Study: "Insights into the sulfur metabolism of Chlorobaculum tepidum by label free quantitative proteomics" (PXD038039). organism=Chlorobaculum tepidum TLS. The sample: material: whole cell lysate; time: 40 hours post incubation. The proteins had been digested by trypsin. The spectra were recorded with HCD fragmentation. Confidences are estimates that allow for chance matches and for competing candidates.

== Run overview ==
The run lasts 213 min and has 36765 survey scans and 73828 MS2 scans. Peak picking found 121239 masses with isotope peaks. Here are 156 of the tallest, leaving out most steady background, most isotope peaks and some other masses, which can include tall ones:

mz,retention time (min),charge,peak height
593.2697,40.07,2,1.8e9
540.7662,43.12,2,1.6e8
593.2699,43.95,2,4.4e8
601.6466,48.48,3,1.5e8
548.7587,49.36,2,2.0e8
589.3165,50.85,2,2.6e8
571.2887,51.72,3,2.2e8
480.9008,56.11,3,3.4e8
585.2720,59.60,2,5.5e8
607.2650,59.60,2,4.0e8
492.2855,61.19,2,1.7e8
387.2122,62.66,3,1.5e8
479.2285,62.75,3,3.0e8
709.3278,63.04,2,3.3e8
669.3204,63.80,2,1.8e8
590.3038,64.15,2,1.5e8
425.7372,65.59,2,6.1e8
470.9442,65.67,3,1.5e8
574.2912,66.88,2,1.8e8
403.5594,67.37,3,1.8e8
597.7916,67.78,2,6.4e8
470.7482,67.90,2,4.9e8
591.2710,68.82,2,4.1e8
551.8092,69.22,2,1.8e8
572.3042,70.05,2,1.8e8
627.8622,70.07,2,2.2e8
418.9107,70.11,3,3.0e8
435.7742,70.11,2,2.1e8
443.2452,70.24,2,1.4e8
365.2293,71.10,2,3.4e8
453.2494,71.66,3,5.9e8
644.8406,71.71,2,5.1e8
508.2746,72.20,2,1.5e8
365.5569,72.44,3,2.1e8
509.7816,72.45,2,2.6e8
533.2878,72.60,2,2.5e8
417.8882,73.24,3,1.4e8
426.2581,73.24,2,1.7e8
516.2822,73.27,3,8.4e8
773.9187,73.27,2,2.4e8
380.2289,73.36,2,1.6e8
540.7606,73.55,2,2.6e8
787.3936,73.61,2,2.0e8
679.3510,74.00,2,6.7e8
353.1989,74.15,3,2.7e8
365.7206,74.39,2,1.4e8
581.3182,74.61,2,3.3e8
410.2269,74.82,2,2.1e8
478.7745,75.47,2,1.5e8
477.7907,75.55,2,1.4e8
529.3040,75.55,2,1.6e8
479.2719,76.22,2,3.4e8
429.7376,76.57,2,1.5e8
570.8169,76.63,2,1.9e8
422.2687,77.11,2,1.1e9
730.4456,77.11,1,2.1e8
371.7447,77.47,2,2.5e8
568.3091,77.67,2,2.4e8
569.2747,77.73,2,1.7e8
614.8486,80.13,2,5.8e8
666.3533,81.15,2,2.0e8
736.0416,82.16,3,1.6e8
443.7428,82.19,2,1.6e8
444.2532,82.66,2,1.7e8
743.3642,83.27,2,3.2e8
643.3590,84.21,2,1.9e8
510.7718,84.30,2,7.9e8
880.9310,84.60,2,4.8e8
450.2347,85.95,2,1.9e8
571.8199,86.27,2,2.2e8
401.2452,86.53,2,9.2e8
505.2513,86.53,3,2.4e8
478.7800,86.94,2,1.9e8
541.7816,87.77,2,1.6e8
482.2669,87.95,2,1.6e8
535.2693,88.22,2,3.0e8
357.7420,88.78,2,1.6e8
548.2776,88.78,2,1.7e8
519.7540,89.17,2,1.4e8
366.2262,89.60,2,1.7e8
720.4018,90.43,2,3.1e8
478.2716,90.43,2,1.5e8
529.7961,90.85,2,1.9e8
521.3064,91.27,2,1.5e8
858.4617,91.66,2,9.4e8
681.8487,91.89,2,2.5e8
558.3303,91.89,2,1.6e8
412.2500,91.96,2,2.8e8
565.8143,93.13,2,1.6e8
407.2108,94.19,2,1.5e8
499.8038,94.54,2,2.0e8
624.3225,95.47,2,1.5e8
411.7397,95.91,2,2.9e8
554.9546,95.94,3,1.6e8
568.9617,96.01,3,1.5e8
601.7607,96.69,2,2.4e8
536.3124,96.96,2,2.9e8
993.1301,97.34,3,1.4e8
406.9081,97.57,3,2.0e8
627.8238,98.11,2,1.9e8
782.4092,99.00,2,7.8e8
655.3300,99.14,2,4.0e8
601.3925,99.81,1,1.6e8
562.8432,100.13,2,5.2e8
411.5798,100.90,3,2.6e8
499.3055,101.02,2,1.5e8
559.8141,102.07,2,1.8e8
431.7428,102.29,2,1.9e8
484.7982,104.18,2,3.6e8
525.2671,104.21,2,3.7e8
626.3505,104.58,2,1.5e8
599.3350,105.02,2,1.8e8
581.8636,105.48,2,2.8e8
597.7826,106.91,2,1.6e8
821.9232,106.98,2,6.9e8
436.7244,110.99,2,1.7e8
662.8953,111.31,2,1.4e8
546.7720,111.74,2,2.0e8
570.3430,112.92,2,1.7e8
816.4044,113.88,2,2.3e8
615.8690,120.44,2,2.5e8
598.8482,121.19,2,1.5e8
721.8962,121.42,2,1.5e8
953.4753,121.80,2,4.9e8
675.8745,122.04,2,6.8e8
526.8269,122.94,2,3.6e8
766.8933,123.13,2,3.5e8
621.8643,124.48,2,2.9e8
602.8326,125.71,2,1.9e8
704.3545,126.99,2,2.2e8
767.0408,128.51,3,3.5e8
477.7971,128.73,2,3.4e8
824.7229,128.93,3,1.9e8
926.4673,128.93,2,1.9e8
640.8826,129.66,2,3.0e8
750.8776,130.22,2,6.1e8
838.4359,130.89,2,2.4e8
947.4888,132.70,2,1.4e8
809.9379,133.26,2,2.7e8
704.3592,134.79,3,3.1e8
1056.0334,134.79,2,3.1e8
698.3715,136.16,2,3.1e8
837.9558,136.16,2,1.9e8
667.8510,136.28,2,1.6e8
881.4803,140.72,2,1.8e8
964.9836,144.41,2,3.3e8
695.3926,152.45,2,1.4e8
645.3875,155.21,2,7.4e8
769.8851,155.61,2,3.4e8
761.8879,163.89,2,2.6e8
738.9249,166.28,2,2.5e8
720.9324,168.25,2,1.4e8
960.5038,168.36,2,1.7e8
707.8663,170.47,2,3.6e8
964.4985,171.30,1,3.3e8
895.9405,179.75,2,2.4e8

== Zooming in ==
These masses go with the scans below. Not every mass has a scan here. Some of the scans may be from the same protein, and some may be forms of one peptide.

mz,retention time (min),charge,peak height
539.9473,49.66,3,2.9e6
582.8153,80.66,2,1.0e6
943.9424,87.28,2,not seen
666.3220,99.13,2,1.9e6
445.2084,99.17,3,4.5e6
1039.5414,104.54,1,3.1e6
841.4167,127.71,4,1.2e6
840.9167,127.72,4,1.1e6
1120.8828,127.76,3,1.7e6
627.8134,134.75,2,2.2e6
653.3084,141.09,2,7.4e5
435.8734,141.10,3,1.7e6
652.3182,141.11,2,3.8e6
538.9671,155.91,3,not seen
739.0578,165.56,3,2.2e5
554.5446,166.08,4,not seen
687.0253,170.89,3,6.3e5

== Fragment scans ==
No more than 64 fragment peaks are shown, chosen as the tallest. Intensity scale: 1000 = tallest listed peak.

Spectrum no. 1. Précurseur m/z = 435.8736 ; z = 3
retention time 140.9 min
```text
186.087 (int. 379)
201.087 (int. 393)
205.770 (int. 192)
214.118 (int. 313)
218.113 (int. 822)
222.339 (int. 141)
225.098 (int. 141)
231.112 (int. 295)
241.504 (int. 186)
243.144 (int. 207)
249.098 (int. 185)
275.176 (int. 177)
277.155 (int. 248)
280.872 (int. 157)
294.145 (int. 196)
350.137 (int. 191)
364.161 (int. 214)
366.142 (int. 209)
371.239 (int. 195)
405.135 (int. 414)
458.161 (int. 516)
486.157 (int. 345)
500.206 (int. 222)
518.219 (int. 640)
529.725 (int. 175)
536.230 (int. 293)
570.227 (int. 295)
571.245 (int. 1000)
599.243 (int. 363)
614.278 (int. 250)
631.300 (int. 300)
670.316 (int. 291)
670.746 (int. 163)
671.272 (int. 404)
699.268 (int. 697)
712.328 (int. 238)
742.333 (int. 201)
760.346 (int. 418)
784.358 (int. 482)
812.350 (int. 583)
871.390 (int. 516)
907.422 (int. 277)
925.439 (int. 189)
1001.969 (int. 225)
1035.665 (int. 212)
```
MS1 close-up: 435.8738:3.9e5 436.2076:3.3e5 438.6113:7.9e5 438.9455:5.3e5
Annotation: 218.113 [y2 +AQ] | 760.346 [y6] | 907.422 [y7 +F] | 214.118 [b3 +GGV] | 699.268 [b7] | 812.350 [b8 +I] | 925.439 [b9 +L] | 201.087 [y2-NH3] | 742.333 [y6-H2O] | 671.272 [a7] | 784.358 [a8] | 486.157 [GQFE[Cation:Al] internal]
Suggested sequence: GGVGQFEILYAQ, carrying an aluminium ion in place of three protons (+23.958 Da) at an undetermined site (confidence 90%)

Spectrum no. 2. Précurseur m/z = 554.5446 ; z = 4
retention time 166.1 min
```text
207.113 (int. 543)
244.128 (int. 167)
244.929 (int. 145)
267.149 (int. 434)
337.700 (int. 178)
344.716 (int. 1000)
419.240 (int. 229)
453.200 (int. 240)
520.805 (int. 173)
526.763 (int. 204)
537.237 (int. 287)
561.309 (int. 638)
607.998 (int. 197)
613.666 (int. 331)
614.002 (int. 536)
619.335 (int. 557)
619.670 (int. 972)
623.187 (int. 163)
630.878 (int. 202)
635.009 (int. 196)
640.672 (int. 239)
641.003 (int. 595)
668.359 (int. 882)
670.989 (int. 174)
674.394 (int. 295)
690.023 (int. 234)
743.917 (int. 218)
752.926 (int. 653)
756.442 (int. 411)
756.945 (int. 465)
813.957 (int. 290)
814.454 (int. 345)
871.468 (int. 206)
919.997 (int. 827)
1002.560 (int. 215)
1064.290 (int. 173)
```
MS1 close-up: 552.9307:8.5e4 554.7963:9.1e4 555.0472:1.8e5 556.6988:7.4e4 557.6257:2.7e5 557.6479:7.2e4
Annotation: 561.309 [y5] | 674.394 [y6 +L] | 337.700 [y6²⁺] | 756.442 [y13²⁺] | 813.957 [y14²⁺ +D] | 871.468 [y15²⁺ +D] | 919.997 [y16²⁺ +P] | 613.666 [y16³⁺] | 614.002 [y16³⁺ iso1] | 756.945 [y13²⁺ iso1] | 814.454 [y14²⁺ iso1]
Suggested sequence: AASFPDDWRPIATLLSGNKR (confidence 90%)

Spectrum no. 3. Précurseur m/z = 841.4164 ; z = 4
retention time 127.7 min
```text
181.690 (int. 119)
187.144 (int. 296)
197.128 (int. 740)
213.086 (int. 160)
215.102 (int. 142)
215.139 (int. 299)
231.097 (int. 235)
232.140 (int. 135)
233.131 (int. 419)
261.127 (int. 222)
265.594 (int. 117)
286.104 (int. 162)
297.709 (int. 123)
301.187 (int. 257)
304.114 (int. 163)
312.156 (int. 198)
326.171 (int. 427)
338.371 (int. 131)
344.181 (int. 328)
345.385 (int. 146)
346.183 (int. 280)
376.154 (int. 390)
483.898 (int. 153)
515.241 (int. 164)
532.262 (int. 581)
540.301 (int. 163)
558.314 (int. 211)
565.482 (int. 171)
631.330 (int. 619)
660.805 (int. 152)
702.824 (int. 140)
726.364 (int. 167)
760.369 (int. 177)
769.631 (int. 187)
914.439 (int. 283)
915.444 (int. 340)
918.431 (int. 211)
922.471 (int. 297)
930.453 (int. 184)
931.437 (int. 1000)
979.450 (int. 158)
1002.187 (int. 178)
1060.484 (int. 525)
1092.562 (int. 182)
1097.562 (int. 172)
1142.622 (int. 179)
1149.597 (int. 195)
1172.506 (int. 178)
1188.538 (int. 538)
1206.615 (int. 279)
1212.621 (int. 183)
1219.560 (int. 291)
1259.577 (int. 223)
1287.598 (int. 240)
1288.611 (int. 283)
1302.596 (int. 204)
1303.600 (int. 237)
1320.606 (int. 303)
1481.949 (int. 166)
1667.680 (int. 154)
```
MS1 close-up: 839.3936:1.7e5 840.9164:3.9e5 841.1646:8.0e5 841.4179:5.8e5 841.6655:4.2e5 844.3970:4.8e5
Annotation: 232.140 [y2 +GR] | 346.183 [y3 +N] | 532.262 [y4 +W] | 631.330 [y5 +V] | 760.369 [y6 +E] | 931.437 [y8 +GN] | 1060.484 [y9 +E] | 1188.538 [y10 +Q] | 1287.598 [y11 +V] | 215.139 [b2 +IT] | 344.181 [b3 +E] | 558.314 [b5 +LT] | 197.128 [b2-H2O] | 326.171 [b3-H2O] | 540.301 [b5-H2O] | 930.453 [b17-H2O²⁺] | 187.144 [a2] | 213.086 [TE-H2O internal] | 231.097 [TE internal] | 286.104 [SDT-H2O internal] | 304.114 [SDT internal] | 1288.611 [y11 iso1]
Suggested sequence: ITELTPTAYREEAVSDTPVVQEGNEVWNGR via the M+2 peak (confidence 90%)

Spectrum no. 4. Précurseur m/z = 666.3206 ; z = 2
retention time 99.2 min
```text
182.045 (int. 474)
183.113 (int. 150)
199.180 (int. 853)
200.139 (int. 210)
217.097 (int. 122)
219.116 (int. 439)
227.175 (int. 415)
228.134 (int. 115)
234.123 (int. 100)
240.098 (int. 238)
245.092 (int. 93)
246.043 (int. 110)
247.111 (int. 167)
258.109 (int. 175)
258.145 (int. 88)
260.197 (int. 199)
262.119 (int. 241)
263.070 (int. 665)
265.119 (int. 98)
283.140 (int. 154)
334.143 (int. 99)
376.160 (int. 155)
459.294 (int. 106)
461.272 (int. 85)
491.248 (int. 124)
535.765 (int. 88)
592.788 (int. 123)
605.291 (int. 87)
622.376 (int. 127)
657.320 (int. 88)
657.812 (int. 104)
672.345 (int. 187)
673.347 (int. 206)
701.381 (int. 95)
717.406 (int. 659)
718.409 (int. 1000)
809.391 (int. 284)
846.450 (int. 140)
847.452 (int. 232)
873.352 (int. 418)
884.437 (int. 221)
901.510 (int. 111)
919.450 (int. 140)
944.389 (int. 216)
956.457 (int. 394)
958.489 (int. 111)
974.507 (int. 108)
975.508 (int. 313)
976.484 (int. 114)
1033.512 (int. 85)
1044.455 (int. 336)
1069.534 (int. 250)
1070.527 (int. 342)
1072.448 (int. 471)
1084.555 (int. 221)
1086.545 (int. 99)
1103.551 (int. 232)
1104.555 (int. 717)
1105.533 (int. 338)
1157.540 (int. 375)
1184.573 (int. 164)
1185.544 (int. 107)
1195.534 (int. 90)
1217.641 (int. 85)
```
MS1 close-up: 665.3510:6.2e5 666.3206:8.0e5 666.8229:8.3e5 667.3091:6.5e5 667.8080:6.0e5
Annotation: 260.197 [y2 +LK] | 459.294 [y4 +AQ] | 1070.527 [y9] | 535.765 [y9²⁺] | 1184.573 [y10 +N] | 592.788 [y10²⁺] | 262.119 [b2 +FN] | 376.160 [b3 +N] | 873.352 [b7] | 944.389 [b8 +A] | 1072.448 [b9 +Q] | 245.092 [b2-NH3] | 234.123 [a2] | 1044.455 [a9] | 657.320 [p-H2O²⁺] | 657.812 [p-NH3²⁺]
Suggested sequence: FNNFNVDAQLK with a sodium ion in place of a proton (+21.982 Da) (unlocalised) (confidence 90%)

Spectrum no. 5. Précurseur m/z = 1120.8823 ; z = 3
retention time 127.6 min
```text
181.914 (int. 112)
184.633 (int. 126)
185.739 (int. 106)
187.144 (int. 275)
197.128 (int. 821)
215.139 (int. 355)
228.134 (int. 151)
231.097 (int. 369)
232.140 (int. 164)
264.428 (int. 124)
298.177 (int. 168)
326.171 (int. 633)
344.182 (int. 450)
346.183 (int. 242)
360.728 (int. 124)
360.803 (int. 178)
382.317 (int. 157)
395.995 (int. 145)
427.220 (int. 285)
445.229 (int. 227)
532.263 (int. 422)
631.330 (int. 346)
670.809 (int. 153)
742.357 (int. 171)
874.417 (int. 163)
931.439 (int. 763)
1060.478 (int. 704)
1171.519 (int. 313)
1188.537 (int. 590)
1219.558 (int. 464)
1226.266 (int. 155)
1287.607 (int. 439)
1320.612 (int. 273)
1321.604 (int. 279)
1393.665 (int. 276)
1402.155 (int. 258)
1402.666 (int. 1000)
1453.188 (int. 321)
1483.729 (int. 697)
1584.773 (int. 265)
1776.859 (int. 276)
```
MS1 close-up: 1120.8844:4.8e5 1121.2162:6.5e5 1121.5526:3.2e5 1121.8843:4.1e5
Annotation: 232.140 [y2 +GR] | 346.183 [y3 +N] | 532.263 [y4 +W] | 631.330 [y5 +V] | 874.417 [y7 +NE] | 931.439 [y8 +G] | 1060.478 [y9 +E] | 1188.537 [y10 +Q] | 1287.607 [y11 +V] | 1483.729 [y13 +PV] | 1584.773 [y14 +T] | 1402.155 [y25²⁺] | 215.139 [b2 +IT] | 344.182 [b3 +E] | 1776.859 [b16] | 1171.519 [y10-NH3] | 1393.665 [y25-NH3²⁺] | 197.128 [b2-H2O] | 326.171 [b3-H2O] | 187.144 [a2] | 228.134 [VQ internal] | 231.097 [TE internal] | 298.177 [TPV internal] | 445.229 [TELT internal]
Suggested sequence: ITELTPTAYREEAVSDTPVVQEGNEVWNGR (confidence 85%) or something else (confidence 15%)

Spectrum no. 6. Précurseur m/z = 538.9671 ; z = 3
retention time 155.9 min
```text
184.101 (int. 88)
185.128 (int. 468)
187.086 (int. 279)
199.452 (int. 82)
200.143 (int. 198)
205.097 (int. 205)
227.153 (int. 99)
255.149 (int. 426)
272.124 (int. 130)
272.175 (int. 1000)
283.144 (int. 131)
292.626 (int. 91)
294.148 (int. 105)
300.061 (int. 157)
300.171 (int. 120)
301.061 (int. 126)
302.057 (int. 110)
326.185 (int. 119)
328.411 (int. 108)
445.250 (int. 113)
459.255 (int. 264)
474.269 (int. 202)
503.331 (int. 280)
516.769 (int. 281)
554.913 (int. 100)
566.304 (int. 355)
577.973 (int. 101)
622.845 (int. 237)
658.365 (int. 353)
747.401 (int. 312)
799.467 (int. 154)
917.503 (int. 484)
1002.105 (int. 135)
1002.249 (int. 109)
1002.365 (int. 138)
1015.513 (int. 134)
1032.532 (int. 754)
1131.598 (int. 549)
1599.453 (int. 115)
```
Annotation: 503.331 [y4] | 747.401 [y6 +ED] | 917.503 [y8 +GL] | 459.255 [y8²⁺] | 1032.532 [y9 +D] | 516.769 [y9²⁺] | 1131.598 [y10 +V] | 566.304 [y10²⁺] | 622.845 [y11²⁺ +L] | 658.365 [y12²⁺ +A] | 300.171 [b2 +WI] | 1015.513 [y9-NH3] | 272.175 [a2] | 185.128 [IA internal] | 272.124 [VDG internal]
Suggested sequence: WIALVDGLEDKLRS (confidence 99%)

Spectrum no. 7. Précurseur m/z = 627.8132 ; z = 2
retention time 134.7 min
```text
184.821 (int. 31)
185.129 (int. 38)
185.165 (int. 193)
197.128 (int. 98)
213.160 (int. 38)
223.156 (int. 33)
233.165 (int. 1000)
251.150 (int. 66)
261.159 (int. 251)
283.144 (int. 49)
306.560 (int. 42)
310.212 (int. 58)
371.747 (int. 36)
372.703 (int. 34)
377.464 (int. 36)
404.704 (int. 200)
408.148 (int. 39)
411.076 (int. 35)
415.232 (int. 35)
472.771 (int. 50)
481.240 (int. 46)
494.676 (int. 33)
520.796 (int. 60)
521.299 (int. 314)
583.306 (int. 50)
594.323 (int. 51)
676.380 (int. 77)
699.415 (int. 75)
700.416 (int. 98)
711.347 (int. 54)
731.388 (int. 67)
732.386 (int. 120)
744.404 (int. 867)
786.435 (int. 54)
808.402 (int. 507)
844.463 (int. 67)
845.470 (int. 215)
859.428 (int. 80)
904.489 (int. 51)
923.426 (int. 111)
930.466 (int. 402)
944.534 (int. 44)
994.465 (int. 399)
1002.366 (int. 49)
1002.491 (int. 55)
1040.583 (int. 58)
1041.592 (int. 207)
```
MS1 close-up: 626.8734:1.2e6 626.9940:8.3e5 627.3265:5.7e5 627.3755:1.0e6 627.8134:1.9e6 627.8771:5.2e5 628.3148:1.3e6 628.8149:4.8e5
Annotation: 711.347 [y5] | 808.402 [y6 +P] | 404.704 [y6²⁺] | 923.426 [y7 +D] | 994.465 [y8 +A] | 261.159 [b2 +FI] | 744.404 [y6-CH4SO] | 372.703 [y6-CH4SO²⁺] | 859.428 [y7-CH4SO] | 930.466 [y8-CH4SO] | 233.165 [a2]
Suggested sequence: FIADPFM[Oxidation]IER (confidence 90%)

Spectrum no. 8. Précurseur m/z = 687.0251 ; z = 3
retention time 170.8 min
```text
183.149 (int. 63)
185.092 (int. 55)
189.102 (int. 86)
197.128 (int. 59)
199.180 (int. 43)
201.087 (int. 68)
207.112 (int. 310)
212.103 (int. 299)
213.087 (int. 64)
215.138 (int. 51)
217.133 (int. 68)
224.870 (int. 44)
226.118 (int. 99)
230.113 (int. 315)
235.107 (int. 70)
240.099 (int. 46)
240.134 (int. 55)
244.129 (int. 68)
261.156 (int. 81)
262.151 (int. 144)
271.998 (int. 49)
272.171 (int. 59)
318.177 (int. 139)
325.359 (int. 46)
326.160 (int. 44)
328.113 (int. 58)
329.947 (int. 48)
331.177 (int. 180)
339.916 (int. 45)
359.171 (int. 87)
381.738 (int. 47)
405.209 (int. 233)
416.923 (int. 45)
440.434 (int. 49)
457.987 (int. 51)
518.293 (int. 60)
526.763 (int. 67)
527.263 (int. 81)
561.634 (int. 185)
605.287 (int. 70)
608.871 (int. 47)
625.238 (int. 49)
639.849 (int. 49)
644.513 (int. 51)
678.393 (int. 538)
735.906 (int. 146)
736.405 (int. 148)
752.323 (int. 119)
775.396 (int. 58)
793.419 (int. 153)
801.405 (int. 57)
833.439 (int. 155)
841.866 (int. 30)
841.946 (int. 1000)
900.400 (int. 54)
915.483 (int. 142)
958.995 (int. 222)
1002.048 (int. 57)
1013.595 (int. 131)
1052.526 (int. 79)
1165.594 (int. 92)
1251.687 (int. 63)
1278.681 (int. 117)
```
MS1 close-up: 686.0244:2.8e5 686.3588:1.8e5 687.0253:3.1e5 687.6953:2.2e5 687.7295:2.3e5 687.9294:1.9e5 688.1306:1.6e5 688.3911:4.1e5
Compared with scan 2, the neutral mass is about 156.10 Da lighter. Shifted by that mass, divided by the ion's charge: that scan's y5 to 405.209 (y4 here), y6 to 518.293 (y5 here), y13²⁺ to 678.393 (y12²⁺ here), y14²⁺ to 735.906 (y13²⁺ here), y15²⁺ to 793.419 (y14²⁺ here).
Annotation: 261.156 [y2 +NK] | 318.177 [y3 +G] | 405.209 [y4 +S] | 518.293 [y5 +L] | 1013.595 [y10] | 678.393 [y12²⁺ +WR] | 735.906 [y13²⁺ +D] | 793.419 [y14²⁺ +D] | 841.946 [y15²⁺ +P] | 915.483 [y16²⁺ +F] | 958.995 [y17²⁺ +S] | 230.113 [b3 +AAS] | 244.129 [y2-NH3] | 833.439 [y15-NH3²⁺] | 212.103 [b3-H2O] | 359.171 [b4-H2O] | 185.092 [PD-CO internal] | 197.128 [TL-H2O internal] | 207.112 [SF-CO internal] | 213.087 [PD internal] | 215.138 [TL internal] | 235.107 [SF internal] | 328.113 [PDD internal] | 736.405 [y13²⁺ iso1]
Suggested sequence: AASFPDDWRPIATLLSGNK (confidence 99%)

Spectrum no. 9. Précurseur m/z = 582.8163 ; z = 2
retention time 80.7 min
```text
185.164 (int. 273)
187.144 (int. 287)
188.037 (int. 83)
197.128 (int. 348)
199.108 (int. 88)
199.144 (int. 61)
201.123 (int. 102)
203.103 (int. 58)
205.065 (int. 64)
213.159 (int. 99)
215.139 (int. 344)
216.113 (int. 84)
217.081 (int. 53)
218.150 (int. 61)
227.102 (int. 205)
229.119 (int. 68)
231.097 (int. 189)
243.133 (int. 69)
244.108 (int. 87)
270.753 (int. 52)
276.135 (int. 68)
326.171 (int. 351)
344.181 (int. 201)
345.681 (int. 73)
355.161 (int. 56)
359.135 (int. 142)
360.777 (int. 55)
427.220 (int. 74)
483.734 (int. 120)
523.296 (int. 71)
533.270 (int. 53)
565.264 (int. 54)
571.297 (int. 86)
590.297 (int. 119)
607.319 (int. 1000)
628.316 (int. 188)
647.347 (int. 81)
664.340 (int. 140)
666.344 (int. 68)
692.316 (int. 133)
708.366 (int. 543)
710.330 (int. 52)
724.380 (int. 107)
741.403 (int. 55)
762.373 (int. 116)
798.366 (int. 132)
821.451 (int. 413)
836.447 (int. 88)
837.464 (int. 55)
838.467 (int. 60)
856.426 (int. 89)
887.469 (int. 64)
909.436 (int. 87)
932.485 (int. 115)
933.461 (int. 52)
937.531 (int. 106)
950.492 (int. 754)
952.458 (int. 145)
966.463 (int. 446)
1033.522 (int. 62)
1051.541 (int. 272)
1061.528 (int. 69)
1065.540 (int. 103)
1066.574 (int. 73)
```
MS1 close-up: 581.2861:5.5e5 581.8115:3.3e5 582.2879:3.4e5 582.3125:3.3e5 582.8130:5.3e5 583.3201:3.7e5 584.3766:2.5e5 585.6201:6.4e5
Annotation: 607.319 [y5] | 708.366 [y6 +T] | 821.451 [y7 +L] | 950.492 [y8 +E] | 1051.541 [y9 +T] | 215.139 [b2 +IT] | 344.181 [b3 +E] | 590.297 [y5-NH3] | 345.681 [y6-H2O²⁺] | 932.485 [y8-H2O] | 933.461 [y8-NH3] | 1033.522 [y9-H2O] | 197.128 [b2-H2O] | 326.171 [b3-H2O] | 187.144 [a2] | 199.108 [TP internal] | 203.103 [TE-CO internal] | 231.097 [TE internal] | 243.133 [EL internal]
Suggested sequence: ITELTPTAYR (confidence 99%)

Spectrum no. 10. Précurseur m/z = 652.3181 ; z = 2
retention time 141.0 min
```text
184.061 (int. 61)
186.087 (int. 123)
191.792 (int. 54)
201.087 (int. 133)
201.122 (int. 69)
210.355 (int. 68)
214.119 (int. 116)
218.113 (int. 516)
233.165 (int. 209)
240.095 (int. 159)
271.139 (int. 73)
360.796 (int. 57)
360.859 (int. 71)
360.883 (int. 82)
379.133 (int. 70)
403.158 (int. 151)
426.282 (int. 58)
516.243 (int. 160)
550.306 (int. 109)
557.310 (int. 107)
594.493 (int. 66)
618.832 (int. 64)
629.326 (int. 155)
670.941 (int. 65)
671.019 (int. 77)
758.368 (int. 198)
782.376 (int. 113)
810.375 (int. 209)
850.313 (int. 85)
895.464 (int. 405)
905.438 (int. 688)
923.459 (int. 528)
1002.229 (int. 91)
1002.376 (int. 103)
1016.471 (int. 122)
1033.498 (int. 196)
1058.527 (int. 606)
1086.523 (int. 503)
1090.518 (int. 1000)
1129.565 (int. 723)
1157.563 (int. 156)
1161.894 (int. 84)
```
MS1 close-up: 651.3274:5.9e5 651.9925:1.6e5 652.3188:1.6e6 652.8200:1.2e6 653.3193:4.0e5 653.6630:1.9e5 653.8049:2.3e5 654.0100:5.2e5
Compared with scan 1, this peptide measures about 1.98 Da lighter. The peaks in common include scan 1's b3 and y2. Moved by the same mass: that scan's b8 to 810.375, b9 to 923.459, y6 to 758.368, y7 to 905.438.
Annotation: 218.113 [y2 +AQ] | 758.368 [y6] | 905.438 [y7 +F] | 1033.498 [y8 +Q] | 1090.518 [y9 +G] | 214.119 [b3 +GGV] | 271.139 [b4 +G] | 810.375 [b8] | 923.459 [b9 +L] | 1086.523 [b10 +Y] | 1157.563 [b11 +A] | 201.087 [y2-NH3] | 1016.471 [y8-NH3] | 782.376 [a8] | 895.464 [a9] | 1058.527 [a10] | 1129.565 [a11] | 186.087 [GQ internal]
Suggested sequence: GGVGQFEILYAQ plus a sodium ion in place of a proton (+21.982 Da), site not determined (confidence 90%)

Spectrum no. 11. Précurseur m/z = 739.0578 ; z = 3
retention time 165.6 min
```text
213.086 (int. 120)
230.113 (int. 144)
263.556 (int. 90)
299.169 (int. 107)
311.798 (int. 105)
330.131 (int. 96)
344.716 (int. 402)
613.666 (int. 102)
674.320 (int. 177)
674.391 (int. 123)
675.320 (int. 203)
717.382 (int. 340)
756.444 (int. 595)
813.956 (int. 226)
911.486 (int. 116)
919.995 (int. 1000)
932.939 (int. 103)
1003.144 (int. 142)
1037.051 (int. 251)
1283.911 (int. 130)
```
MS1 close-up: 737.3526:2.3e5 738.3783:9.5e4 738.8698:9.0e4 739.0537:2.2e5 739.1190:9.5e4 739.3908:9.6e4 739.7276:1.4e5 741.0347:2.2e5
The same neutral mass as scan 2, at another charge. The peaks in common include that scan's y6, y13²⁺, y14²⁺ and y16²⁺.
Annotation: 674.391 [y6] | 756.444 [y13²⁺] | 813.956 [y14²⁺ +D] | 919.995 [y16²⁺ +PD] | 1037.051 [y18²⁺ +SF] | 230.113 [b3 +AAS] | 911.486 [y16-NH3²⁺] | 213.086 [PD internal]
Suggested sequence: AASFPDDWRPIATLLSGNKR (confidence 90%)

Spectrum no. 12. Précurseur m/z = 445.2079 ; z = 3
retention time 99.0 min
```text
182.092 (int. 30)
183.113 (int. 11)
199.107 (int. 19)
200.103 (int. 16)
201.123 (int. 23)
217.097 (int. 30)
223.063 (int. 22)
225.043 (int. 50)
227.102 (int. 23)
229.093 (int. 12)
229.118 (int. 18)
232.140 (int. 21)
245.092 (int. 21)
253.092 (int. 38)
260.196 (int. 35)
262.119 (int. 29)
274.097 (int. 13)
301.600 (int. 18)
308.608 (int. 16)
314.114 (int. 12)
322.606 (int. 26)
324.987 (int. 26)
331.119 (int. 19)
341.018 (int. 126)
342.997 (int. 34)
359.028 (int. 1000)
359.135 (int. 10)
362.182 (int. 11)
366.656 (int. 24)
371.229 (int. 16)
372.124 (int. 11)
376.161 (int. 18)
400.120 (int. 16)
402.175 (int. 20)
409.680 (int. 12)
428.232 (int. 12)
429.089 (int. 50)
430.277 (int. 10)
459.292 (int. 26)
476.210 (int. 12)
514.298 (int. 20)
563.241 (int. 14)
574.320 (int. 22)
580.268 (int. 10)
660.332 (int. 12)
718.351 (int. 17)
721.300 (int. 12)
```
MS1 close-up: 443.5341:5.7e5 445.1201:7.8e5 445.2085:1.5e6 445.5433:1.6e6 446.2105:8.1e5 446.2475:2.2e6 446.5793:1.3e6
Annotation: 260.196 [y2 +LK] | 459.292 [y4 +AQ] | 262.119 [b2 +FN] | 376.161 [b3 +N] | 371.229 [y3-NH3] | 580.268 [y5-H2O] | 245.092 [b2-NH3] | 359.135 [b3-NH3]
Suggested sequence: FNNFNVDAQLK with an aluminium ion in place of three protons (+23.958 Da); the site is not settled (confidence 40%) or something else (confidence 60%)

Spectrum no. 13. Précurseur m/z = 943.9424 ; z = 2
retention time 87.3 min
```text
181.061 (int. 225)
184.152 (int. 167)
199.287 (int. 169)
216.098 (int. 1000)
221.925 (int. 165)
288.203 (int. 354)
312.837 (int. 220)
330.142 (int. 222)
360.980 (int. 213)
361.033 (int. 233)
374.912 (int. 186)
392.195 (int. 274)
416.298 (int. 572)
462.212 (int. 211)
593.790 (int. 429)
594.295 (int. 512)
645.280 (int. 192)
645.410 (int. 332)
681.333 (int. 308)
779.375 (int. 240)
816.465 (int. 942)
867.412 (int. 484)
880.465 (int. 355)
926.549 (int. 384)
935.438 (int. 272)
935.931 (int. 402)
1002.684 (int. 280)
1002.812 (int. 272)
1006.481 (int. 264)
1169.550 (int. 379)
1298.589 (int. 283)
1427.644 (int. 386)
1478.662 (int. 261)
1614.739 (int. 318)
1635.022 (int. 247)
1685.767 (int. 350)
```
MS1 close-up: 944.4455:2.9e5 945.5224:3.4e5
Annotation: 594.295 [y6] | 681.333 [y7 +S] | 867.412 [y8 +W] | 593.790 [y10²⁺ +YR] | 779.375 [y13²⁺ +LEE] | 216.098 [b2 +SQ] | 330.142 [b3 +N] | 1478.662 [b13] | 392.195 [y3-NH3] | 1006.481 [y9-NH3] | 1169.550 [y10-NH3] | 1298.589 [y11-NH3] | 1427.644 [y12-NH3] | 935.438 [p-NH3²⁺]
Suggested sequence: SQNLEEYRWSGGAYAR (confidence 90%)

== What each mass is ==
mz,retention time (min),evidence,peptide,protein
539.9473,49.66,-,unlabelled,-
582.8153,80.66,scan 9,ITELTPTAYR,Glucosamine inositolphosphorylceramide transferase 1 N-terminal domain-containing protein (Q8KFV1)
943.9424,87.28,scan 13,SQNLEEYRWSGGAYAR,fmoA
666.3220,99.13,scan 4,"FNNFNVDAQLK and a sodium ion in place of a proton (+21.982 Da), position not fixed by the fragments",fmoA
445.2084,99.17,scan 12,FNNFNVDAQLK with an aluminium ion in place of three protons (+23.958 Da); the site is not settled (only a guess),"fmoA, if the peptide is right"
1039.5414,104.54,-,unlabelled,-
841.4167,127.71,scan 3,ITELTPTAYREEAVSDTPVVQEGNEVWNGR via the M+2 peak,Glucosamine inositolphosphorylceramide transferase 1 N-terminal domain-containing protein (Q8KFV1)
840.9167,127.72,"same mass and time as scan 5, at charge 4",ITELTPTAYREEAVSDTPVVQEGNEVWNGR,Glucosamine inositolphosphorylceramide transferase 1 N-terminal domain-containing protein (Q8KFV1)
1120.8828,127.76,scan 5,ITELTPTAYREEAVSDTPVVQEGNEVWNGR,Glucosamine inositolphosphorylceramide transferase 1 N-terminal domain-containing protein (Q8KFV1)
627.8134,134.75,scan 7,FIADPFM[Oxidation]IER,Glucosamine inositolphosphorylceramide transferase 1 N-terminal domain-containing protein (Q8KFV1)
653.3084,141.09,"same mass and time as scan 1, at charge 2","GGVGQFEILYAQ and an aluminium ion in place of three protons (+23.958 Da), position not fixed by the fragments",fmoA
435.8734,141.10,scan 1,GGVGQFEILYAQ with an aluminium ion in place of three protons (+23.958 Da) (unlocalised),fmoA
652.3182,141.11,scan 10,"GGVGQFEILYAQ, carrying a sodium ion in place of a proton (+21.982 Da) at an undetermined site",fmoA
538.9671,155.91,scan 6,WIALVDGLEDKLRS,Glucosamine inositolphosphorylceramide transferase 1 N-terminal domain-containing protein (Q8KFV1)
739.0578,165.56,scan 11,AASFPDDWRPIATLLSGNKR,Glucosamine inositolphosphorylceramide transferase 1 N-terminal domain-containing protein (Q8KFV1)
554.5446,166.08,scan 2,AASFPDDWRPIATLLSGNKR,Glucosamine inositolphosphorylceramide transferase 1 N-terminal domain-containing protein (Q8KFV1)
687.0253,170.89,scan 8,AASFPDDWRPIATLLSGNK,Glucosamine inositolphosphorylceramide transferase 1 N-terminal domain-containing protein (Q8KFV1)

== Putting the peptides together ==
- Scans 1, 4, 10 and 13: 3 peptides of Bacteriochlorophyll a protein (fmoA, Q46393). These scans cover residues 304-314, 332-347 and 355-366 of its 366 residues. Scan 12 may belong here too.
- Scans 2, 3, 5, 6, 7, 8, 9 and 11: 6 peptides of Glucosamine inositolphosphorylceramide transferase 1 N-terminal domain-containing protein (CT0220, Q8KFV1). These scans cover residues 75-84, 157-176, 265-294 and 309-322 of its 322 residues.